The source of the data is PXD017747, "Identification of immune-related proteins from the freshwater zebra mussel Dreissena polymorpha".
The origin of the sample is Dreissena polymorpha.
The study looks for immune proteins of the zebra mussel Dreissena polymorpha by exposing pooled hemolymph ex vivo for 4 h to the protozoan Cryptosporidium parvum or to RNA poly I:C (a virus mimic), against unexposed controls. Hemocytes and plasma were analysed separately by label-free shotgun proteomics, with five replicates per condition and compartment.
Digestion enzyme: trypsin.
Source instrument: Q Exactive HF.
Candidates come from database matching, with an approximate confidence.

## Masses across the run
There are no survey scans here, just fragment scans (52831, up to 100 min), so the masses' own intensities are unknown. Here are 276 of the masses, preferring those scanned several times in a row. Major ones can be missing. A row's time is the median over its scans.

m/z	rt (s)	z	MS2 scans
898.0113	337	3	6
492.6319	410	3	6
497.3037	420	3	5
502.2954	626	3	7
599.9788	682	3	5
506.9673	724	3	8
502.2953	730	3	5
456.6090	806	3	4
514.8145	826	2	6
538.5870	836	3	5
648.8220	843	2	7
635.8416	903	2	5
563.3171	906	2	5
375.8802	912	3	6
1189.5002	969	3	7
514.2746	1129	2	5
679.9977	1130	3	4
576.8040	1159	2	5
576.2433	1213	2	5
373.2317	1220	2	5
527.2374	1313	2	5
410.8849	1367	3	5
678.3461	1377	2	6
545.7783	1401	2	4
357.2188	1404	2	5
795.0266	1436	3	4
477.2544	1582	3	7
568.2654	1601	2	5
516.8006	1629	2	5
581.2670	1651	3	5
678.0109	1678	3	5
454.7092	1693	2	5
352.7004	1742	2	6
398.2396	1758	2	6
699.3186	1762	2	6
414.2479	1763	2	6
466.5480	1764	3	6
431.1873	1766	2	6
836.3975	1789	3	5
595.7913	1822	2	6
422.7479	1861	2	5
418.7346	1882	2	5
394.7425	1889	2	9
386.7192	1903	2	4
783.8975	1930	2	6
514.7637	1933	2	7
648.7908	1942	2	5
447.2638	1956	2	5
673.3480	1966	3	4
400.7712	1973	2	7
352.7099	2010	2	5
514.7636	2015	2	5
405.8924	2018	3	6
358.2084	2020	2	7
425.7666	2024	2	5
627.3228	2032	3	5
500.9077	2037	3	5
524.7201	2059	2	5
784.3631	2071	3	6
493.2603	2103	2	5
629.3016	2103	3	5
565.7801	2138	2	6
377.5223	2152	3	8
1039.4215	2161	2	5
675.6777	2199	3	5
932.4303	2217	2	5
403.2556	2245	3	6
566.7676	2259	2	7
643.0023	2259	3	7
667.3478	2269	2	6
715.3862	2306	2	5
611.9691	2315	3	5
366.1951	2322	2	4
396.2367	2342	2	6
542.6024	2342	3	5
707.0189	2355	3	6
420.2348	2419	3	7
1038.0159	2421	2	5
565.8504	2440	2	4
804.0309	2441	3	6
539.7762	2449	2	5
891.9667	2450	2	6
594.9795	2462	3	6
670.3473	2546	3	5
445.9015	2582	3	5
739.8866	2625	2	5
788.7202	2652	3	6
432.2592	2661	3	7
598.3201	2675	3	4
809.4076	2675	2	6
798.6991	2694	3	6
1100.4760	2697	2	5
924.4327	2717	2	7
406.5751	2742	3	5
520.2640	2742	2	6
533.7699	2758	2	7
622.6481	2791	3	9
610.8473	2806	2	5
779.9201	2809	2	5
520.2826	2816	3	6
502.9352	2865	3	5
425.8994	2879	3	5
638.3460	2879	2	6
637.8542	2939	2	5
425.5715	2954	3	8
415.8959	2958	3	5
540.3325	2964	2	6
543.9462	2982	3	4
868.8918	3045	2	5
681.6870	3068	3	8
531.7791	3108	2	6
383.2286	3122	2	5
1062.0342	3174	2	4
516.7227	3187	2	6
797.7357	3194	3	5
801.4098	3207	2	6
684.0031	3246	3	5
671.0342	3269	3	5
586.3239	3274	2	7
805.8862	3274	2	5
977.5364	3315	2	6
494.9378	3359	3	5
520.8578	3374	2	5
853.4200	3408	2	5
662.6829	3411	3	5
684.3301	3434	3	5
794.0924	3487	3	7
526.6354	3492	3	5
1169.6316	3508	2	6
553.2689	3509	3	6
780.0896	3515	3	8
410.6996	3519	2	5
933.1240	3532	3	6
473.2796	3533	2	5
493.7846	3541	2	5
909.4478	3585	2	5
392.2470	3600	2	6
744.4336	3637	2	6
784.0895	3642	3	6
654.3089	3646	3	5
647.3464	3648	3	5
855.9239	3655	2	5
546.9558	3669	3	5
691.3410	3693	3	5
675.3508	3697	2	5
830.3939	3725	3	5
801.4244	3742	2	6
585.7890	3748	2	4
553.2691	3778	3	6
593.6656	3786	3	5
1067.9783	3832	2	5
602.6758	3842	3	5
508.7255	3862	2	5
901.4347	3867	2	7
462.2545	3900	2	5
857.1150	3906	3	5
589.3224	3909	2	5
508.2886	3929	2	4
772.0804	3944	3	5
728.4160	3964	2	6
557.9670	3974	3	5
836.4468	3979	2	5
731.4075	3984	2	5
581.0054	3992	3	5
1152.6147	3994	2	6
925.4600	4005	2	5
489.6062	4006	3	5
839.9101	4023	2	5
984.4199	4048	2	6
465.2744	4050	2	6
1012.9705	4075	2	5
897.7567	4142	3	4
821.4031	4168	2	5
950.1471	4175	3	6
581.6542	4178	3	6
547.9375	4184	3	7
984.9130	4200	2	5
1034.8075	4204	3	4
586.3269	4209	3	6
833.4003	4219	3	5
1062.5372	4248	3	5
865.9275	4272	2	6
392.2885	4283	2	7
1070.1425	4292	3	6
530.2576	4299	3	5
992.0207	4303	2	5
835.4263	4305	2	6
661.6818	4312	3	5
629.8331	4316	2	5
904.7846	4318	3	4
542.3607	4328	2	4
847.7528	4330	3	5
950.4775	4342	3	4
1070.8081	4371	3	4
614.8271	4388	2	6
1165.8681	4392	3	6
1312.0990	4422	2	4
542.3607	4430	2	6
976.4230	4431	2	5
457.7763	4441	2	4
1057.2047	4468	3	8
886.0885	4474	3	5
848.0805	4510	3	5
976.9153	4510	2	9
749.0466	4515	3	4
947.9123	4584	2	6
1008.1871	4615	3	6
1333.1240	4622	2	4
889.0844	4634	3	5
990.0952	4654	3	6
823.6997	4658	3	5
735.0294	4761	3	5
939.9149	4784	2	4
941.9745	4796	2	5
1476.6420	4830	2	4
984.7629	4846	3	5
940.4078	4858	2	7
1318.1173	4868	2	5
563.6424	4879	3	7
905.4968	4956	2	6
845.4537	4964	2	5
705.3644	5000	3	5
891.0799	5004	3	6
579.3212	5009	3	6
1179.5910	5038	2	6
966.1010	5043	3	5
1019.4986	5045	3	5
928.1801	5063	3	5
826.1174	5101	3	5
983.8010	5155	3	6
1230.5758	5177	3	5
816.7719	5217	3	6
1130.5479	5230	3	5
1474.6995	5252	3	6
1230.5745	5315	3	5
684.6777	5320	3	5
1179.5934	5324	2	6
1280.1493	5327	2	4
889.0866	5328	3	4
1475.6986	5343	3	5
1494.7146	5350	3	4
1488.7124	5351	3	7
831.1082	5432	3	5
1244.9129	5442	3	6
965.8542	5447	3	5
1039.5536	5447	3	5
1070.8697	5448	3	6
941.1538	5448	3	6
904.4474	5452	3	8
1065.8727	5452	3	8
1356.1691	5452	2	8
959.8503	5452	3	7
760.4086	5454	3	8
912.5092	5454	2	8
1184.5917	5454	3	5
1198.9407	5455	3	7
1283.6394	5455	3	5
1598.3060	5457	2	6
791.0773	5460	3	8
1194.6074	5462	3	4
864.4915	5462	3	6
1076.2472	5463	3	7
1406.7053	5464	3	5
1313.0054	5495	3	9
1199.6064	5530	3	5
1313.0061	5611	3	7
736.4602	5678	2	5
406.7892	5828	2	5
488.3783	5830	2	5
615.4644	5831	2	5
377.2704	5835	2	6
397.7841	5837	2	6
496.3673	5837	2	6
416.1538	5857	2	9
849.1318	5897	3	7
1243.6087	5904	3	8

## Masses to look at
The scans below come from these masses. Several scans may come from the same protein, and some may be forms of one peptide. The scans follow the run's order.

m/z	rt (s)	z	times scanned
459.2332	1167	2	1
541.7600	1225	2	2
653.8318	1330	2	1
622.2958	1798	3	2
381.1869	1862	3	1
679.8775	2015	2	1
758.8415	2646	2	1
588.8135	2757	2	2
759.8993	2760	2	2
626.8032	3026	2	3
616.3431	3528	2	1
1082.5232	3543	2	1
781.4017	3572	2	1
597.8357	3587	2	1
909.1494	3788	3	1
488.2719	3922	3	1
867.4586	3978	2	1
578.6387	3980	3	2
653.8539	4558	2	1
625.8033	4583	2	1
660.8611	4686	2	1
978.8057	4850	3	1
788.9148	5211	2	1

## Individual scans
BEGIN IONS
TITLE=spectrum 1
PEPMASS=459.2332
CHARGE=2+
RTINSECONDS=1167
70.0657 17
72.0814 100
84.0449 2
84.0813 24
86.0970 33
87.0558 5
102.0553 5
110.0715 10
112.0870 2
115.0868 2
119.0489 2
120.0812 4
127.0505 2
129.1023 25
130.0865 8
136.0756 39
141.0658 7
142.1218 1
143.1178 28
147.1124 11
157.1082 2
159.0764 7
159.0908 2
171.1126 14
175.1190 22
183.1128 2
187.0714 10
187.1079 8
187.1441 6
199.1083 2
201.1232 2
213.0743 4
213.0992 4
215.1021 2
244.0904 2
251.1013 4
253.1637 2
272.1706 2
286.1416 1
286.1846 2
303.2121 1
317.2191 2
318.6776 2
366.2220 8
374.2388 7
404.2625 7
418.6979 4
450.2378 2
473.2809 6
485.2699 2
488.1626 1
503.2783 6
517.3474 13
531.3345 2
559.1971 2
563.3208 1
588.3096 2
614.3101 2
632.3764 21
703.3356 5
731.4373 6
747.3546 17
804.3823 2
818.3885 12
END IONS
Possible peptides:
1. VADEEGGLK (confident, 99%)
Protein: Saccharopine dehydrogenase NADP binding domain-containing protein (DPMN_088343, A0A9D4KTX7)
Peak labels:
72.0814	imm V
84.0449	imm E-H2O
84.0813	imm K-NH3
86.0970	imm L/I
102.0553	imm E
129.1023	y1-H2O
130.0865	y1-NH3
143.1178	a2
147.1124	y1
171.1126	b2
244.0904	int. EGG
286.1416	b3
317.2191	y3
374.2388	y4
485.2699	y5-H2O
503.2783	y5
614.3101	y6-H2O
747.3546	y7
818.3885	y8
Probable co-eluting peptide: ADVDLTKR/2 at m/z 459.26, with y1 175.1190, b2 187.0714, y2 303.2121, y3 404.2625, y4 517.3474, y5 632.3764, y6 731.4373

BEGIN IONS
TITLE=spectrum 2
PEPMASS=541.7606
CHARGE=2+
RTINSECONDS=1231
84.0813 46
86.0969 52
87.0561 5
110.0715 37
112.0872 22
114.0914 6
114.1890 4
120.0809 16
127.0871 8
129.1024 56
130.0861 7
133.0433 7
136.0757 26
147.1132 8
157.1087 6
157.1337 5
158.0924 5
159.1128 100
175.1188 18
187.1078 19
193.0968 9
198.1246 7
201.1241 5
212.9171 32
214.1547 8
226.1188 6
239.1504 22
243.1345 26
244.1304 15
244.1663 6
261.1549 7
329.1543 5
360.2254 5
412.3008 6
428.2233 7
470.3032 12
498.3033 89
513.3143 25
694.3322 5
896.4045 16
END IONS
Possible peptides:
1. SVGYNSDVNK (confident, 99%)
Protein: Saccharopine dehydrogenase NADP binding domain-containing protein (DPMN_088343, A0A9D4KTX7)
Peak labels:
84.0813	imm K-NH3
87.0561	imm N
129.1024	y1-H2O
130.0861	y1-NH3
136.0757	imm Y
147.1132	y1
159.1128	a2
187.1078	b2
226.1188	b3-H2O
244.1304	b3
261.1549	y2
360.2254	y3
896.4045	y8

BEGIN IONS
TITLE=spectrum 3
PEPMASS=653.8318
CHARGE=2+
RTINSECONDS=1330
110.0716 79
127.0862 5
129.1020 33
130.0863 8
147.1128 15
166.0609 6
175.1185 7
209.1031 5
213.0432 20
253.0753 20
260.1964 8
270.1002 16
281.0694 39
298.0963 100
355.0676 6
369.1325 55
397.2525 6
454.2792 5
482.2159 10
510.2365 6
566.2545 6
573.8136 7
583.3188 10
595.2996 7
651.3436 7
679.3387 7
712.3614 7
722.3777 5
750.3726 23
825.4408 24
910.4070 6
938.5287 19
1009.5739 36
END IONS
Possible peptides:
1. C[Carbamidomethyl]HAIIEEGHIK (confident, 99%)
Protein: LIM zinc-binding domain-containing protein (DPMN_151155, A0A9D4J712)
Peak labels:
110.0716	imm H
129.1020	y1-H2O
130.0863	y1-NH3
147.1128	y1
209.1031	int. HA
260.1964	y2
270.1002	a2
298.0963	b2
369.1325	b3
397.2525	y3
454.2792	y4
482.2159	b4
573.8136	y10²⁺
583.3188	y5
595.2996	b5
712.3614	y6
825.4408	y7
910.4070	b8
938.5287	y8
1009.5739	y9

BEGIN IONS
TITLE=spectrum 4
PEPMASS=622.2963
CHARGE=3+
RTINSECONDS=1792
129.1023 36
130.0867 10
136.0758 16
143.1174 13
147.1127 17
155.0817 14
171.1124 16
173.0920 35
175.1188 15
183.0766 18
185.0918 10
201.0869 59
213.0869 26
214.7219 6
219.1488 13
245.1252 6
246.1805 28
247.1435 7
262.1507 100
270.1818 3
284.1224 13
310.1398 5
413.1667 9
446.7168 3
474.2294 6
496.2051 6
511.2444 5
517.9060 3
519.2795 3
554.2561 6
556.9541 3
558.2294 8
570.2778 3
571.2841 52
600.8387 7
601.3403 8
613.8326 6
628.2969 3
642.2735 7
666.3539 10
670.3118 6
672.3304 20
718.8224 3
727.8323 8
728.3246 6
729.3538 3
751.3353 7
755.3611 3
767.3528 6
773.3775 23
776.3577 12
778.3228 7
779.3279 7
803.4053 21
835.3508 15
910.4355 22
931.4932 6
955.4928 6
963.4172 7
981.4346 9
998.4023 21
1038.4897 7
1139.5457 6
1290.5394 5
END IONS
Possible peptides:
1. EALPDAETQHTTPPDSR (confident, 99%)
Protein: Saccharopine dehydrogenase NADP binding domain-containing protein (DPMN_088343, A0A9D4KTX7)
Peak labels:
173.0920	a2
175.1188	y1
183.0766	b2-H2O
185.0918	int. PD-CO
201.0869	b2
213.0869	int. PD
245.1252	y2-NH3
262.1507	y2
284.1224	int. PDA
310.1398	int. PPD
413.1667	int. PDAE
446.7168	y8-H2O²⁺
474.2294	y4
511.2444	y9-NH3²⁺
517.9060	y14³⁺
554.2561	y5-NH3
570.2778	y10²⁺
571.2841	y5
642.2735	int. PDAETQ
670.3118	y12²⁺
672.3304	y6
718.8224	y13-H2O²⁺
727.8323	y13²⁺
755.3611	y7-H2O
767.3528	y14-H2O²⁺
773.3775	y7
776.3577	y14²⁺
910.4355	y8
1038.4897	y9
1139.5457	y10

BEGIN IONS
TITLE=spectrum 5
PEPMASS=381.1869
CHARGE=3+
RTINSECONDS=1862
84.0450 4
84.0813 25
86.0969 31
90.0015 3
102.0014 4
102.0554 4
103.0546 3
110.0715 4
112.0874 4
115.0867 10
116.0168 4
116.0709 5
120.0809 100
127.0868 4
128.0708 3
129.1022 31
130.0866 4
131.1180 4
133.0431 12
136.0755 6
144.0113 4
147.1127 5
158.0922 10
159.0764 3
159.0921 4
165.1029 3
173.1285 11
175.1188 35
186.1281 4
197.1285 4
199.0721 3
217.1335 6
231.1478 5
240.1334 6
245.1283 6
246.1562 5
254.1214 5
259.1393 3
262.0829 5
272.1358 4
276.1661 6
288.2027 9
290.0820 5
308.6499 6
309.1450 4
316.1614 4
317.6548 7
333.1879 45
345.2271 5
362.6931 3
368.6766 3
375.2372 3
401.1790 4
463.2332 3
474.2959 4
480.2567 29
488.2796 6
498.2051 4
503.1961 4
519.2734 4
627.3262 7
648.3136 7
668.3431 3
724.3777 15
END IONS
Possible peptides:
1. C[Carbamidomethyl]EKPFFGTR (confident, 99%)
Protein: LIM zinc-binding domain-containing protein (DPMN_151155, A0A9D4J712)
Peak labels:
84.0450	imm E-H2O
84.0813	imm K-NH3
102.0554	imm E
112.0874	imm R-NH3
120.0809	imm F
133.0431	a1
158.0922	y1-NH3
159.0764	int. GT
175.1188	y1
217.1335	int. PF-CO
245.1283	int. PF
259.1393	y2-NH3
262.0829	a2
276.1661	y2
290.0820	b2
316.1614	y3-NH3
333.1879	y3
362.6931	y6²⁺
463.2332	y4-NH3
480.2567	y4
498.2051	b4-NH3
627.3262	y5
724.3777	y6

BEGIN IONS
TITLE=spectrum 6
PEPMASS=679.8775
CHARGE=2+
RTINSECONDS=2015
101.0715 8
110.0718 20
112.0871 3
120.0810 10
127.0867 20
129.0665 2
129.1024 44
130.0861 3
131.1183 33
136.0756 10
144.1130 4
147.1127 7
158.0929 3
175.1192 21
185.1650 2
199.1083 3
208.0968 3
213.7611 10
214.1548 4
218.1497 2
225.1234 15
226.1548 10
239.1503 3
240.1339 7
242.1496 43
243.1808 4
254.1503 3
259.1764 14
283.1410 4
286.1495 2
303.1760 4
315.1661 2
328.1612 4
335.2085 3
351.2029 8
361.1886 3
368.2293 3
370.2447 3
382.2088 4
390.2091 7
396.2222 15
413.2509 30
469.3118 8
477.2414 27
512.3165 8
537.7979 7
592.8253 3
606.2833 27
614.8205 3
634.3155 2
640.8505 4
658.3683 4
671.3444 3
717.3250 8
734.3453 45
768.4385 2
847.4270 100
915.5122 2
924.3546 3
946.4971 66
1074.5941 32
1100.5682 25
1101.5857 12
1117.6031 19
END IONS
Possible peptides:
1. LQK[Carbamyl]VLQESSQR (probable, 90%)
Protein: Saccharopine dehydrogenase NADP binding domain-containing protein (DPMN_088343, A0A9D4KTX7)
Peak labels:
101.0715	imm Q
112.0871	imm R-NH3
158.0929	y1-NH3
175.1192	y1
214.1548	a2
225.1234	b2-NH3
242.1496	b2
286.1495	y2-NH3
303.1760	y2
368.2293	b6-H2O²⁺
390.2091	y3
396.2222	b3-NH3
413.2509	b3
477.2414	y4
512.3165	b4
606.2833	y5
614.8205	y10-NH3²⁺
734.3453	y6
847.4270	y7
946.4971	y8
1100.5682	y9-NH3
1117.6031	y9

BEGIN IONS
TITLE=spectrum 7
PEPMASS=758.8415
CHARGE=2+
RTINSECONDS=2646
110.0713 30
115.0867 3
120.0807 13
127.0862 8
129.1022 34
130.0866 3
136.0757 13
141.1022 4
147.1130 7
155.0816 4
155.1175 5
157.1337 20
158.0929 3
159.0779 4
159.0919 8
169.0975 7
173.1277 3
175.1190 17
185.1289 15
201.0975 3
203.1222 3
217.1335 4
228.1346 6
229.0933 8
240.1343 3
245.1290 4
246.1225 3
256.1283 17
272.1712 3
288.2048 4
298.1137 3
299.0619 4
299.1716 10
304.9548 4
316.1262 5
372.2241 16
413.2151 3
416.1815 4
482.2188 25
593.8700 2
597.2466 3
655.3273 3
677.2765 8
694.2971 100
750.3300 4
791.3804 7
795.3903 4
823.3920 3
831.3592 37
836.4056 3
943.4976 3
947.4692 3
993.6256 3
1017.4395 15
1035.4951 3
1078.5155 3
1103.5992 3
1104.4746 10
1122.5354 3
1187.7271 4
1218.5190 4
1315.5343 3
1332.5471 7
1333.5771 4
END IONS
Possible peptides:
1. ALNNSWHPDC[Carbamidomethyl]FR (confident, 99%)
Protein: LIM zinc-binding domain-containing protein (DPMN_151155, A0A9D4J712)
Peak labels:
110.0713	imm H
120.0807	imm F
157.1337	a2
158.0929	y1-NH3
159.0919	imm W
175.1190	y1
185.1289	b2
201.0975	int. NN-CO
228.1346	int. LN
229.0933	int. NN
298.1137	int. NNS-H2O
299.1716	b3
316.1262	int. NNS
413.2151	b4
416.1815	y6²⁺
482.2188	y3
597.2466	y4
677.2765	y5-NH3
694.2971	y5
750.3300	prec-NH3²⁺
795.3903	a7
823.3920	b7
831.3592	y6
1017.4395	y7
1104.4746	y8
1218.5190	y9
1315.5343	y10-NH3
1332.5471	y10

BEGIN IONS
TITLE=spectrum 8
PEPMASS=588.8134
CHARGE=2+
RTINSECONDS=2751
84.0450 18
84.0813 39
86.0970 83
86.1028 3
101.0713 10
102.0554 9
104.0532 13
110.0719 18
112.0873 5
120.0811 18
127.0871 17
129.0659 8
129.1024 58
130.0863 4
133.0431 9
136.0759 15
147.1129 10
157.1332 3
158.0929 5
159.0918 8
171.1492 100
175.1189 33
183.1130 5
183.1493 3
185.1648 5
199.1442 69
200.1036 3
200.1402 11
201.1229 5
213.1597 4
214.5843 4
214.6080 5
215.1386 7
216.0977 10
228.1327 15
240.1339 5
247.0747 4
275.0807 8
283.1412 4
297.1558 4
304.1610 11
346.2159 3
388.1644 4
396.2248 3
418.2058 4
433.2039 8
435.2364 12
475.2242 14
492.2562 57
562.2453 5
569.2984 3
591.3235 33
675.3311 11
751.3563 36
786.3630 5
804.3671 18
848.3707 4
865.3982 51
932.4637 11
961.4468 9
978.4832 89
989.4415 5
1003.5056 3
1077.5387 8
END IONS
Possible peptides:
1. VVLNC[Carbamidomethyl]VGPYR (confident, 99%)
Protein: Saccharopine dehydrogenase NADP binding domain-containing protein (DPMN_088343, A0A9D4KTX7)
Peak labels:
86.0970	imm L/I
112.0873	imm R-NH3
133.0431	imm C(cam)
136.0759	imm Y
158.0929	y1-NH3
171.1492	a2
175.1189	y1
185.1648	int. VL-CO
199.1442	b2
200.1402	int. LN-CO
213.1597	int. VL
228.1327	int. LN
275.0807	int. NC[Carbamidomethyl]
388.1644	int. LNC[Carbamidomethyl]
418.2058	y3-NH3
433.2039	y7²⁺
435.2364	y3
492.2562	y4
591.3235	y5
751.3563	y6
848.3707	y7-NH3
865.3982	y7
978.4832	y8

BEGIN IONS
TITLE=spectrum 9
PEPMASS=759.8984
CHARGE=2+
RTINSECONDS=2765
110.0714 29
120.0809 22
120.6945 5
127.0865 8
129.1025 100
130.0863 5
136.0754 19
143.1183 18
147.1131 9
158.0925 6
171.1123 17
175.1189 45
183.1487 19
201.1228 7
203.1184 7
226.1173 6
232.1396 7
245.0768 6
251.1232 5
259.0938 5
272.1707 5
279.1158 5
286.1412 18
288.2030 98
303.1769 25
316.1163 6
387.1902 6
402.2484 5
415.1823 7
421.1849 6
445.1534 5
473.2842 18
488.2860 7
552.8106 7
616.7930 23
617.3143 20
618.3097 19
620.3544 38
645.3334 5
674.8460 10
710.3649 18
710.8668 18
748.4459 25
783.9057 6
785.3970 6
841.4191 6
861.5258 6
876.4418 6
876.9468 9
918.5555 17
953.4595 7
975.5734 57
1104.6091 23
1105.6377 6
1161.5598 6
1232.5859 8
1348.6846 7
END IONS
Relative to scan 1, this peptide measures about 601.33 Da heavier. The peaks in common include that scan's b2 and b3. Moved by the same mass: that scan's y1 to 748.4459 (y7 here), y3 to 918.5555 (y9 here), y4 to 975.5734 (y10 here), y5 to 1104.6091 (y11 here), y7 to 1348.6846 (y13 here).
Possible peptides:
1. VADEEGGLKFAVAGR (confident, 99%)
Protein: Saccharopine dehydrogenase NADP binding domain-containing protein (DPMN_088343, A0A9D4KTX7)
Peak labels:
120.0809	imm F
143.1183	a2
158.0925	y1-NH3
171.1123	b2
175.1189	y1
232.1396	y2
245.0768	int. DE
259.0938	int. EE
286.1412	b3
303.1769	y3
316.1163	int. ADE
387.1902	a4
402.2484	y4
415.1823	b4
445.1534	int. ADEE
473.2842	y5
488.2860	y10²⁺
552.8106	y11²⁺
620.3544	y6
674.8460	y13²⁺
710.3649	y14²⁺
710.8668	y14²⁺ iso1
748.4459	y7
861.5258	y8
918.5555	y9
975.5734	y10
1104.6091	y11
1348.6846	y13

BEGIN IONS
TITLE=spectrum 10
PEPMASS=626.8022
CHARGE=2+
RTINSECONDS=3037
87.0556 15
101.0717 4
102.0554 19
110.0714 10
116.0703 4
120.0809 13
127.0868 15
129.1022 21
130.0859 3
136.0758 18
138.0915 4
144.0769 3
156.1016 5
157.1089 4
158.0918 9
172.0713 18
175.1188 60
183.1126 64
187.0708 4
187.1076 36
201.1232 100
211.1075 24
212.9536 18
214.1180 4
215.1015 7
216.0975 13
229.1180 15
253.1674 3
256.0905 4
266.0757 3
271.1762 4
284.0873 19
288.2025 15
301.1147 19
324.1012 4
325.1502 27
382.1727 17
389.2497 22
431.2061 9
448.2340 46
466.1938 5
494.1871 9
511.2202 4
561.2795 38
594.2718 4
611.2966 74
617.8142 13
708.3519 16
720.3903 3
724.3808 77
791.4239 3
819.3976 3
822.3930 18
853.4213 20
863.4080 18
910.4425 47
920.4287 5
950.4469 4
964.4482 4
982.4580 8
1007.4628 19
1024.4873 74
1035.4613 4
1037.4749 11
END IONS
Possible peptides:
1. EVNGELYC[Carbamidomethyl]LR (confident, 99%)
Protein: LIM zinc-binding domain-containing protein (DPMN_151155, A0A9D4J712)
Peak labels:
87.0556	imm N
102.0554	a1
136.0758	imm Y
144.0769	int. NG-CO
157.1089	y1-H2O
158.0918	y1-NH3
172.0713	int. NG
175.1188	y1
187.0708	int. GE
201.1232	a2
211.1075	b2-H2O
214.1180	int. VN
229.1180	b2
271.1762	y2-NH3
288.2025	y2
301.1147	int. NGE
324.1012	int. YC[Carbamidomethyl]
325.1502	b3-H2O
382.1727	b4-H2O
431.2061	y3-NH3
448.2340	y3
594.2718	y4-NH3
611.2966	y4
724.3808	y5
853.4213	y6
910.4425	y7
1007.4628	y8-NH3
1024.4873	y8
Probable co-eluting peptide: RLYWEDTLR/2 at m/z 626.33, with y3 389.2497, y6 819.3976, b6 863.4080, b7 964.4482, y7 982.4580

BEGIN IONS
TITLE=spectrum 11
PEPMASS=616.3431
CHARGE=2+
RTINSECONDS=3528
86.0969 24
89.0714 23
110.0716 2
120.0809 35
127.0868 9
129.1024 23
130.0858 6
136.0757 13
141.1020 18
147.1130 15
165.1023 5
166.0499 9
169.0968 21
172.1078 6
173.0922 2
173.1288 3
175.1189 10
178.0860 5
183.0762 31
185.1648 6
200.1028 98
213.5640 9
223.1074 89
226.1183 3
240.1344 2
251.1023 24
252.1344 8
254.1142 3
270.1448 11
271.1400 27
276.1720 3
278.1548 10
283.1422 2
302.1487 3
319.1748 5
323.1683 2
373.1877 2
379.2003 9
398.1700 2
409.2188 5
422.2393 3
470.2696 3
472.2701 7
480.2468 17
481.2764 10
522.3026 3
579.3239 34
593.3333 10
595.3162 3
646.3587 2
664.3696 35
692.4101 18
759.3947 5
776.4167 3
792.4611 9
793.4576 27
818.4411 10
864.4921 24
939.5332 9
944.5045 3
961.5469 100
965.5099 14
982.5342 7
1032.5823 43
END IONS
Possible peptides:
1. AQAPATIGLSFR (confident, 99%)
Protein: Elongin-B (DPMN_012366, A0A9D4N6W4)
Peak labels:
86.0969	imm L/I
120.0809	imm F
141.1020	int. AP-CO
169.0968	int. AP
172.1078	a2
173.0922	int. AT
175.1189	y1
183.0762	b2-NH3
200.1028	b2
240.1344	int. APA
252.1344	int. PAT-H2O
254.1142	b3-NH3
270.1448	int. PAT
271.1400	b3
409.2188	y3
472.2701	y9-H2O²⁺
481.2764	y9²⁺
522.3026	y4
579.3239	y5
692.4101	y6
793.4576	y7
864.4921	y8
961.5469	y9
1032.5823	y10

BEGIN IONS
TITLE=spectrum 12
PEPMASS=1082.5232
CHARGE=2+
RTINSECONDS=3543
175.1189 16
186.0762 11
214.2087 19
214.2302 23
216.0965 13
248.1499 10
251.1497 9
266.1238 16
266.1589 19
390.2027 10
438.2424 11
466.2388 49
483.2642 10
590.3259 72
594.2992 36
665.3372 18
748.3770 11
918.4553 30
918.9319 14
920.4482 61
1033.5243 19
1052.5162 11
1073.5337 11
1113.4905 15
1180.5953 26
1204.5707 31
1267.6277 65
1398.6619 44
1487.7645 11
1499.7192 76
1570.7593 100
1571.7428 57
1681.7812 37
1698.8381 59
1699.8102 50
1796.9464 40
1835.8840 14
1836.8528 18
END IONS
Possible peptides:
1. NTIHQATMSFISAGDISGTGR (confident, 99%)
Protein: Sarcoplasmic calcium-binding protein (DPMN_026691, A0A9D4RCU4)
Peak labels:
175.1189	y1
216.0965	b2
251.1497	int. IH
266.1238	int. HQ
390.2027	y4
438.2424	a4
466.2388	b4
590.3259	y6
594.2992	b5
665.3372	b6
748.3770	b7-H2O
918.4553	y18²⁺
920.4482	y10
1033.5243	y11
1073.5337	prec-H2O²⁺
1180.5953	y12
1267.6277	y13
1398.6619	y14
1499.7192	y15
1570.7593	y16
1681.7812	y17-NH3
1698.8381	y17
1835.8840	y18

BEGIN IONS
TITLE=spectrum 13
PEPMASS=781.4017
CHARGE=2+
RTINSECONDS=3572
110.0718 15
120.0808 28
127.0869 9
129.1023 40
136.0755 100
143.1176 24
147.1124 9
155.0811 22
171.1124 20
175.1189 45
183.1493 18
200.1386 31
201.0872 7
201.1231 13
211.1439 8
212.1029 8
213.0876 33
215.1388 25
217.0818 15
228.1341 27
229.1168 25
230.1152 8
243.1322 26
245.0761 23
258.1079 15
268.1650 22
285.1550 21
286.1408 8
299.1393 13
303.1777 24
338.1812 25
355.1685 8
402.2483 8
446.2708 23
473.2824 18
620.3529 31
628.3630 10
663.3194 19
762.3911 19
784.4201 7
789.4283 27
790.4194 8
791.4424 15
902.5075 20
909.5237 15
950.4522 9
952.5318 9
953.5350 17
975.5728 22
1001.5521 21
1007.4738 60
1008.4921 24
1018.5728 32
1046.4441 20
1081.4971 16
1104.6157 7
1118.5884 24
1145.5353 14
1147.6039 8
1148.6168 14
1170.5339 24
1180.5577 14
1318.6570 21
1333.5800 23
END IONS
Against scan 9, this peptide measures about 43.01 Da heavier. The peaks in common include scan 9's b2, b3, y1, y3, y4, y5 and y6. Moved by the same mass: that scan's y7 to 791.4424, y10 to 1018.5728, y11 to 1147.6039.
Possible peptides:
1. VADEEGGLK[Carbamyl]FAVAGR (probable, 90%)
Protein: Saccharopine dehydrogenase NADP binding domain-containing protein (DPMN_088343, A0A9D4KTX7)
Peak labels:
120.0808	imm F
143.1176	a2
171.1124	b2
175.1189	y1
228.1341	int. GGL
286.1408	b3
303.1777	y3
402.2483	y4
473.2824	y5
620.3529	y6
791.4424	y7
1001.5521	y10-NH3
1018.5728	y10
1147.6039	y11

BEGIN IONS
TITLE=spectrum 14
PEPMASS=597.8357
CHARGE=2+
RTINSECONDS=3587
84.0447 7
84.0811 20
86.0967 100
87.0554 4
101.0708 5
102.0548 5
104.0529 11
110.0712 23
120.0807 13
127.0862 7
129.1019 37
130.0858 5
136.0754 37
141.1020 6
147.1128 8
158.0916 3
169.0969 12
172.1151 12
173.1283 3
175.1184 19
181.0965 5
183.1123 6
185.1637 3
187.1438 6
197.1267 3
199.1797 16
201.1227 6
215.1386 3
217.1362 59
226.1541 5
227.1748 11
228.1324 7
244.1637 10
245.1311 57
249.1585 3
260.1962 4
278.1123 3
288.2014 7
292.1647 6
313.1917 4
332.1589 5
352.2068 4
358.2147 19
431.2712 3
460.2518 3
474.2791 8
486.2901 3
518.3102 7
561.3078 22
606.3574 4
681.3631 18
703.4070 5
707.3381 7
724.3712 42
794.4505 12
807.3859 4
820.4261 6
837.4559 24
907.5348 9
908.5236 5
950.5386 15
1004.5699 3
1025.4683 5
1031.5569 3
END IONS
Possible peptides:
1. MLLLYSGK[Carbamyl]AR (probable, 90%)
Protein: Saccharopine dehydrogenase NADP binding domain-containing protein (DPMN_088343, A0A9D4KTX7)
Peak labels:
86.0967	imm L/I
104.0529	imm M
136.0754	imm Y
158.0916	y1-NH3
175.1184	y1
199.1797	int. LL-CO
217.1362	a2
227.1748	int. LL
245.1311	b2
358.2147	b3
474.2791	y4
561.3078	y5
707.3381	y6-NH3
724.3712	y6
820.4261	y7-NH3
837.4559	y7
950.5386	y8

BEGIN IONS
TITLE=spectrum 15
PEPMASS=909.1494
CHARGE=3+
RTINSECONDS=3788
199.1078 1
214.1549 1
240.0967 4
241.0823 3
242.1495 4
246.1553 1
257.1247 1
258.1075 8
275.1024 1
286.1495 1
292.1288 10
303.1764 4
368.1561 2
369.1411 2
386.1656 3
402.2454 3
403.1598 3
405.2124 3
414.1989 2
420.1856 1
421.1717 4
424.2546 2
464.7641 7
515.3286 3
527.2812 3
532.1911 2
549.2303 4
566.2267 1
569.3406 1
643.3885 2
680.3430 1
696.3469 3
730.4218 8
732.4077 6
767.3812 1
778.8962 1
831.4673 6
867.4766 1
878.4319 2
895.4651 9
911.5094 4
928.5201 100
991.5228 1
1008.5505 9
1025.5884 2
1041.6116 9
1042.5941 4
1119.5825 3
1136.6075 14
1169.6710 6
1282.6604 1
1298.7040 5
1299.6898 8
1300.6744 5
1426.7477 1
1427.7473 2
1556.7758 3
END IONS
Possible peptides:
1. KLAQQYYLQYQEQIPTSQLVQR (confident, 99%)
Protein: Proteasome subunit alpha type (DPMN_075789, A0A9D3YL62)
Peak labels:
199.1078	int. PT
214.1549	int. LQ-CO
240.0967	int. QE-H2O
242.1495	int. LQ
257.1247	int. QQ
258.1075	int. QE
286.1495	y2-NH3
292.1288	int. QY
303.1764	y2
368.1561	int. QEQ-H2O
386.1656	int. QEQ
402.2454	y3
403.1598	int. YQE-H2O
405.2124	int. YLQ
414.1989	int. PTSQ
420.1856	int. QQY
421.1717	int. YQE
424.2546	b4-NH3
464.7641	y8²⁺
515.3286	y4
527.2812	int. PTSQL
549.2303	int. QYQE
569.3406	b5
643.3885	y5
730.4218	y6
732.4077	b6
778.8962	b12²⁺
831.4673	y7
867.4766	a7
878.4319	b7-NH3
895.4651	b7
928.5201	y8
991.5228	b8-NH3
1008.5505	b8
1041.6116	y9
1119.5825	b9-NH3
1136.6075	b9
1169.6710	y10
1282.6604	b10-NH3
1298.7040	y11
1426.7477	y12
1427.7473	b11
1556.7758	b12

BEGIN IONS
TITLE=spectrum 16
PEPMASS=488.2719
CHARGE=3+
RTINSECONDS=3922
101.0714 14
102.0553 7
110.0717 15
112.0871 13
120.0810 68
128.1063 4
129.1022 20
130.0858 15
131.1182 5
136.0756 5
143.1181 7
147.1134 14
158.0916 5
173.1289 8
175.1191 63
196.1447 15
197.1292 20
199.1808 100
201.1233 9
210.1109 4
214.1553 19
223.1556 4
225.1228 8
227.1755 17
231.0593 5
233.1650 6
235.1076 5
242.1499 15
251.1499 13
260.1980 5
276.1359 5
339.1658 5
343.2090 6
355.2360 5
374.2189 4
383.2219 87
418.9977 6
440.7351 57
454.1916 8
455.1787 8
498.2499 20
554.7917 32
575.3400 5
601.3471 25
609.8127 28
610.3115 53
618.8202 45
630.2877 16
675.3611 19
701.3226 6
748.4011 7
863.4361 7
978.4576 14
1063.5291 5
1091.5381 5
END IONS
Possible peptides:
1. IIQLDDFISSRR (confident, 99%)
Protein: Sarcoplasmic calcium-binding protein (DPMN_026691, A0A9D4RCU4)
Peak labels:
101.0714	imm Q
112.0871	imm R-NH3
120.0810	imm F
158.0916	y1-NH3
173.1289	int. IS-CO
175.1191	y1
199.1808	a2
201.1233	int. IS
214.1553	int. IQ-CO
227.1755	b2
231.0593	int. DD
242.1499	int. IQ
355.2360	b3
374.2189	y6-H2O²⁺
383.2219	y6²⁺
440.7351	y7²⁺
498.2499	y8²⁺
554.7917	y9²⁺
601.3471	y5-NH3
609.8127	y10-H2O²⁺
610.3115	y10-NH3²⁺
618.8202	y10²⁺
675.3611	y11²⁺
863.4361	y7-NH3
978.4576	y8-NH3

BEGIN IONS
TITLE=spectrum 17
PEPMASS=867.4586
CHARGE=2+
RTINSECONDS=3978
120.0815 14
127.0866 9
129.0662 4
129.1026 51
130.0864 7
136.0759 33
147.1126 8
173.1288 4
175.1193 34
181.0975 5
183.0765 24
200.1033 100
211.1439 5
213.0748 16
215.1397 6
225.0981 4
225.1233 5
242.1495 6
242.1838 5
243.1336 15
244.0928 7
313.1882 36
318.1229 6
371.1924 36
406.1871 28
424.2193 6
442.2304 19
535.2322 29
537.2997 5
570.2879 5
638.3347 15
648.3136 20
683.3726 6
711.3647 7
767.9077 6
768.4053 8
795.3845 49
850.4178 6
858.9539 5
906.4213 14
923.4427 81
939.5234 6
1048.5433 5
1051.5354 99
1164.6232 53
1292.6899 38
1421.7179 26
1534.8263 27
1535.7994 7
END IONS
Possible peptides:
1. AQLEQLKQFIEAC[Carbamidomethyl]R (confident, 99%)
Protein: Hsp70-interacting protein N-terminal domain-containing protein (DPMN_115485, A0A9D4QTE1)
Peak labels:
120.0815	imm F
175.1193	y1
183.0765	b2-NH3
200.1033	b2
215.1397	int. LE-CO
225.1233	int. LE-H2O
242.1495	int. QL
243.1336	int. LE
313.1882	b3
318.1229	y2-NH3
371.1924	int. QLE
406.1871	y3
424.2193	b4-H2O
442.2304	b4
535.2322	y4
570.2879	b5
638.3347	y10-NH3²⁺
648.3136	y5
683.3726	b6
711.3647	y11²⁺
767.9077	y12²⁺
768.4053	y12²⁺ iso1
795.3845	y6
906.4213	y7-NH3
923.4427	y7
939.5234	b8
1051.5354	y8
1164.6232	y9
1292.6899	y10
1421.7179	y11

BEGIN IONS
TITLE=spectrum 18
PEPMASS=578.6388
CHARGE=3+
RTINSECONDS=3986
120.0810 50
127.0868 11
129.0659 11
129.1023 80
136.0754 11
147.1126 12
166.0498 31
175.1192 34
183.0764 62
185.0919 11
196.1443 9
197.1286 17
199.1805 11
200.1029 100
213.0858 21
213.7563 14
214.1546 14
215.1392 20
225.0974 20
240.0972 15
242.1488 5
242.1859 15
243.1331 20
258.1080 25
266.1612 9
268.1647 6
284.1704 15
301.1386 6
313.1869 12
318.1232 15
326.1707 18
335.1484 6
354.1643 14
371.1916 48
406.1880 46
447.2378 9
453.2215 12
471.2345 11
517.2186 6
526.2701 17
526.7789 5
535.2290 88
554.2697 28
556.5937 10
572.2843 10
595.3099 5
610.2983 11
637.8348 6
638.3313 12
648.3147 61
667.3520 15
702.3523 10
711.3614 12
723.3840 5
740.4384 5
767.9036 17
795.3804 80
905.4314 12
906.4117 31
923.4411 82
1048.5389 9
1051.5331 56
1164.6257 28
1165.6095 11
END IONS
The same neutral mass as scan 17, at another charge and at about the same time. Recurring here: scan 17's y4, y5, y6, y7, y8, y9, y11²⁺ and y12²⁺.
Possible peptides:
1. AQLEQLKQFIEAC[Carbamidomethyl]R (confident, 99%)
Protein: Hsp70-interacting protein N-terminal domain-containing protein (DPMN_115485, A0A9D4QTE1)
Peak labels:
120.0810	imm F
175.1192	y1
183.0764	b2-NH3
200.1029	b2
214.1546	int. QL-CO
215.1392	int. LE-CO
240.0972	int. EQ-H2O
242.1488	int. QL
242.1859	int. LK
243.1331	int. LE
258.1080	int. EQ
313.1869	b3
318.1232	y2-NH3
335.1484	y2
371.1916	int. QLE
406.1880	y3
453.2215	y7-H2O²⁺
517.2186	y4-H2O
526.2701	y8²⁺
535.2290	y4
637.8348	y10-H2O²⁺
638.3313	y10-NH3²⁺
648.3147	y5
702.3523	y11-H2O²⁺
711.3614	y11²⁺
767.9036	y12²⁺
795.3804	y6
905.4314	y7-H2O
906.4117	y7-NH3
923.4411	y7
1051.5331	y8
1164.6257	y9

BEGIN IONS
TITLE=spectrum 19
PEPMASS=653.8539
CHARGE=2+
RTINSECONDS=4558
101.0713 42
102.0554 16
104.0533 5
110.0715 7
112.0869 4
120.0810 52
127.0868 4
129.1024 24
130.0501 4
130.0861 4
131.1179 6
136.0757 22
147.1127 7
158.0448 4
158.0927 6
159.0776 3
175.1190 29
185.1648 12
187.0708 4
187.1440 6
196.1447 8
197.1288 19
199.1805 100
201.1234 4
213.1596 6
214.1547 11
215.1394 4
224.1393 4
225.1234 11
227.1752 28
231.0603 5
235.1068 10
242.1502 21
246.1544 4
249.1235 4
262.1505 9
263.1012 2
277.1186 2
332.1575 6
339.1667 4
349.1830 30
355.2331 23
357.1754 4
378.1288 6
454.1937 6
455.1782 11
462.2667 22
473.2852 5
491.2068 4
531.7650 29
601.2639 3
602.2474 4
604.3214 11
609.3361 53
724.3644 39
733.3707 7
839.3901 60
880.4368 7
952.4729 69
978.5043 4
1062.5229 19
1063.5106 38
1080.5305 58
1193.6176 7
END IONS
Relative to scan 16, the neutral mass is about 156.10 Da lighter. Shared peaks include scan 16's b2, b3 and y1.
Possible peptides:
1. IIQLDDFISSR (confident, 99%)
Protein: Sarcoplasmic calcium-binding protein (DPMN_026691, A0A9D4RCU4)
Peak labels:
101.0713	imm Q
112.0869	imm R-NH3
120.0810	imm F
158.0927	y1-NH3
175.1190	y1
199.1805	a2
201.1234	int. IS
214.1547	int. IQ-CO
227.1752	b2
231.0603	int. DD
235.1068	int. DF-CO
242.1502	int. IQ
262.1505	y2
263.1012	int. DF
332.1575	y3-NH3
349.1830	y3
355.2331	b3
357.1754	int. QLD
378.1288	int. DDF
462.2667	y4
531.7650	y9-H2O²⁺
609.3361	y5
724.3644	y6
839.3901	y7
952.4729	y8
1062.5229	y9-H2O
1063.5106	y9-NH3
1080.5305	y9
1193.6176	y10

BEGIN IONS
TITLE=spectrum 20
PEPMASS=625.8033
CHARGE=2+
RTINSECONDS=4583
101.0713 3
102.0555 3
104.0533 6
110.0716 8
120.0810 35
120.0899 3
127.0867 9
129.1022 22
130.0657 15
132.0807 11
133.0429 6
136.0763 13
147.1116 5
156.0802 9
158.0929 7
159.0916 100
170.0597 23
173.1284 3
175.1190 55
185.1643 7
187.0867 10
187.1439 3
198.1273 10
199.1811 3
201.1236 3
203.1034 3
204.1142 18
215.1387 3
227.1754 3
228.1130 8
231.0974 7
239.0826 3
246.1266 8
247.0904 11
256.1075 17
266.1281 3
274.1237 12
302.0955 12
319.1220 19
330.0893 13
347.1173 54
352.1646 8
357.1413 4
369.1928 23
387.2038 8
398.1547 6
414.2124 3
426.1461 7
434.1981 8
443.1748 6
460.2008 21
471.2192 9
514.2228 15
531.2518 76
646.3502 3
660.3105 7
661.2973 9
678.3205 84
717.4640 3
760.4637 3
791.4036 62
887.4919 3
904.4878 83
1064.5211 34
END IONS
Possible peptides:
1. WC[Carbamidomethyl]LIFPGSDR (confident, 99%)
Protein: Saccharopine dehydrogenase NADP binding domain-containing protein (DPMN_088343, A0A9D4KTX7)
Peak labels:
120.0810	imm F
133.0429	imm C(cam)
158.0929	y1-NH3
159.0916	imm W
175.1190	y1
199.1811	int. LI-CO
227.1754	int. LI
246.1266	int. C[Carbamidomethyl]L-CO
266.1281	y5²⁺
274.1237	int. C[Carbamidomethyl]L
319.1220	a2
347.1173	b2
357.1413	int. PGSD
387.2038	y7-H2O²⁺
434.1981	y4
460.2008	b3
514.2228	y5-NH3
531.2518	y5
660.3105	y6-H2O
661.2973	y6-NH3
678.3205	y6
791.4036	y7
904.4878	y8
1064.5211	y9

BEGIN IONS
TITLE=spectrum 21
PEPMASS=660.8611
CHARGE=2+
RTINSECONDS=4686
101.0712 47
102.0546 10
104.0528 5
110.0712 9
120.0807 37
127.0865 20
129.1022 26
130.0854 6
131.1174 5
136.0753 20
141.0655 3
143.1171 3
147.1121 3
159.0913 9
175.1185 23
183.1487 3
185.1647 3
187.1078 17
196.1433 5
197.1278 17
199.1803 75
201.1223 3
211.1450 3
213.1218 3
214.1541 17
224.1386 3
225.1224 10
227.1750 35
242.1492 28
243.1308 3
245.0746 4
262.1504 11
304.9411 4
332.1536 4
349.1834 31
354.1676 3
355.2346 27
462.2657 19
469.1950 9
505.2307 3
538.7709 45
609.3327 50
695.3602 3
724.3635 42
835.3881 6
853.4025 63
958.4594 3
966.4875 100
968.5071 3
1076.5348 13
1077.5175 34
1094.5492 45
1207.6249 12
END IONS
Possible peptides:
1. ILQLEDFISSR (confident, 99%)
Protein: a variant or close relative of Sarcoplasmic calcium-binding protein (DPMN_026691, A0A9D4RCU4)
Peak labels:
101.0712	imm Q
102.0546	imm E
120.0807	imm F
175.1185	y1
199.1803	a2
201.1223	int. IS
214.1541	int. LQ-CO
227.1750	b2
242.1492	int. LQ
245.0746	int. ED
262.1504	y2
332.1536	y3-NH3
349.1834	y3
354.1676	y6-NH3²⁺
355.2346	b3
462.2657	y4
505.2307	int. LEDF
538.7709	y9-H2O²⁺
609.3327	y5
695.3602	b6-NH3
724.3635	y6
835.3881	y7-H2O
853.4025	y7
966.4875	y8
1076.5348	y9-H2O
1077.5175	y9-NH3
1094.5492	y9
1207.6249	y10

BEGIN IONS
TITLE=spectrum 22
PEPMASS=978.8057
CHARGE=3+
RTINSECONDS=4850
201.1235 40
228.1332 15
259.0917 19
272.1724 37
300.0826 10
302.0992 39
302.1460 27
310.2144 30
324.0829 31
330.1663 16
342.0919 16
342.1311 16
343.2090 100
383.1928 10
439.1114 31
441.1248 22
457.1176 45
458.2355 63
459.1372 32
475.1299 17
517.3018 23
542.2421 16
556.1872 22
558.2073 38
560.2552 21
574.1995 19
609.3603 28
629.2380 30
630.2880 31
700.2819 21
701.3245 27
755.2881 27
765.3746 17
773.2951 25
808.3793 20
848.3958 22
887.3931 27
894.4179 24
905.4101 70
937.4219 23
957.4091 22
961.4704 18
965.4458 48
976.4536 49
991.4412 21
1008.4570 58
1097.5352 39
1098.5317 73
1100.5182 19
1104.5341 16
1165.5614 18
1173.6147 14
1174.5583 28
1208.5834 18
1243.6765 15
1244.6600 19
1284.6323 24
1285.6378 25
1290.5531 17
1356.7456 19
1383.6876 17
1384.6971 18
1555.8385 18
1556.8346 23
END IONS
Possible peptides:
1. SLEETPVIIADISNDESIAEMC[Carbamidomethyl]KQAK[Carbamyl] (unlikely, 35%)
2. something unlisted (likely, 65%)
Protein: Saccharopine dehydrogenase NADP binding domain-containing protein (DPMN_088343, A0A9D4KTX7), if the peptide is right
Peak labels:
201.1235	b2
330.1663	b3
517.3018	y4
542.2421	b5-H2O
560.2552	b5
808.3793	y6
937.4219	y7
991.4412	y8-NH3
1008.4570	y8
1208.5834	y10

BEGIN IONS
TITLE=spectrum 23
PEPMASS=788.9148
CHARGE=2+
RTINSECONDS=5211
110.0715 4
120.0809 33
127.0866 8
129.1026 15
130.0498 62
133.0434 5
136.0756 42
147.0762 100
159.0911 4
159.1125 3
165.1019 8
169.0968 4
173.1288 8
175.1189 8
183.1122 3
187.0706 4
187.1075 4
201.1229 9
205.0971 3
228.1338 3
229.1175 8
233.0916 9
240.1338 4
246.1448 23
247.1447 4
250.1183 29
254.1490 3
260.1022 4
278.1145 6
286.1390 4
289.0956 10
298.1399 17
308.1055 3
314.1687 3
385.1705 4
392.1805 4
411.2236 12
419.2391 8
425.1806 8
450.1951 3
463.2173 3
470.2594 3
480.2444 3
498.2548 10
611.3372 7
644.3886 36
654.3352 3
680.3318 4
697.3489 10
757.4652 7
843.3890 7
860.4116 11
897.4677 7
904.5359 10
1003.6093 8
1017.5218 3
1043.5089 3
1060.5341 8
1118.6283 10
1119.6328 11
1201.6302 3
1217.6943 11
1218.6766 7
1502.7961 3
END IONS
Possible peptides: no confident match

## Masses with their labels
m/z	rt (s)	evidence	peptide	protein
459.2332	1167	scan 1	VADEEGGLK	Saccharopine dehydrogenase NADP binding domain-containing protein (A0A9D4KTX7)
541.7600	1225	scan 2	SVGYNSDVNK	Saccharopine dehydrogenase NADP binding domain-containing protein (A0A9D4KTX7)
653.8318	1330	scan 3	C[Carbamidomethyl]HAIIEEGHIK	LIM zinc-binding domain-containing protein (A0A9D4J712)
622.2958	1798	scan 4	EALPDAETQHTTPPDSR	Saccharopine dehydrogenase NADP binding domain-containing protein (A0A9D4KTX7)
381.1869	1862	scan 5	C[Carbamidomethyl]EKPFFGTR	LIM zinc-binding domain-containing protein (A0A9D4J712)
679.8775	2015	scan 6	LQK[Carbamyl]VLQESSQR	Saccharopine dehydrogenase NADP binding domain-containing protein (A0A9D4KTX7)
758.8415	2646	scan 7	ALNNSWHPDC[Carbamidomethyl]FR	LIM zinc-binding domain-containing protein (A0A9D4J712)
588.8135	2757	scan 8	VVLNC[Carbamidomethyl]VGPYR	Saccharopine dehydrogenase NADP binding domain-containing protein (A0A9D4KTX7)
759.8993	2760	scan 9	VADEEGGLKFAVAGR	Saccharopine dehydrogenase NADP binding domain-containing protein (A0A9D4KTX7)
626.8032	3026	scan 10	EVNGELYC[Carbamidomethyl]LR	LIM zinc-binding domain-containing protein (A0A9D4J712)
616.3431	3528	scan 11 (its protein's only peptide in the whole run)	AQAPATIGLSFR	Elongin-B (A0A9D4N6W4) (rests on one peptide)
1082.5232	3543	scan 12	NTIHQATMSFISAGDISGTGR	Sarcoplasmic calcium-binding protein (A0A9D4RCU4)
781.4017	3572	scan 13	VADEEGGLK[Carbamyl]FAVAGR	Saccharopine dehydrogenase NADP binding domain-containing protein (A0A9D4KTX7)
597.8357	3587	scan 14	MLLLYSGK[Carbamyl]AR	Saccharopine dehydrogenase NADP binding domain-containing protein (A0A9D4KTX7)
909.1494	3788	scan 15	KLAQQYYLQYQEQIPTSQLVQR	Proteasome subunit alpha type (A0A9D3YL62)
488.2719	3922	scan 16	IIQLDDFISSRR	Sarcoplasmic calcium-binding protein (A0A9D4RCU4)
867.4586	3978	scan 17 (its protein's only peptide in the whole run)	AQLEQLKQFIEAC[Carbamidomethyl]R	Hsp70-interacting protein N-terminal domain-containing protein (A0A9D4QTE1) (rests on one peptide)
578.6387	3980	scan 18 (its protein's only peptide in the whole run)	AQLEQLKQFIEAC[Carbamidomethyl]R	Hsp70-interacting protein N-terminal domain-containing protein (A0A9D4QTE1) (rests on one peptide)
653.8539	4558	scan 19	IIQLDDFISSR	Sarcoplasmic calcium-binding protein (A0A9D4RCU4)
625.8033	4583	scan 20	WC[Carbamidomethyl]LIFPGSDR	Saccharopine dehydrogenase NADP binding domain-containing protein (A0A9D4KTX7)
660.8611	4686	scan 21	ILQLEDFISSR	a variant or close relative of Sarcoplasmic calcium-binding protein (A0A9D4RCU4)
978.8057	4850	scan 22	SLEETPVIIADISNDESIAEMC[Carbamidomethyl]KQAK[Carbamyl] (only a guess)	Saccharopine dehydrogenase NADP binding domain-containing protein (A0A9D4KTX7), if the peptide is right
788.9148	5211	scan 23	unknown	-

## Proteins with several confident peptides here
- Scans 1, 2, 4, 6, 8, 9, 13, 14 and 20: 8 peptides of Saccharopine dehydrogenase NADP binding domain-containing protein (DPMN_088343, A0A9D4KTX7). These scans cover residues 28-42, 47-57, 87-96, 126-135, 226-245 and 339-355 of its 426 residues. Scan 22 may belong here too.
- Scans 3, 5, 7 and 10: 4 peptides of LIM zinc-binding domain-containing protein (DPMN_151155, A0A9D4J712). These scans cover residues 1905-1916, 1958-1968, 1994-2003 and 2042-2050 of its 2145 residues.
- Scans 12, 16, 19 and 21: 4 peptides of Sarcoplasmic calcium-binding protein (DPMN_026691, A0A9D4RCU4) or of its close relatives.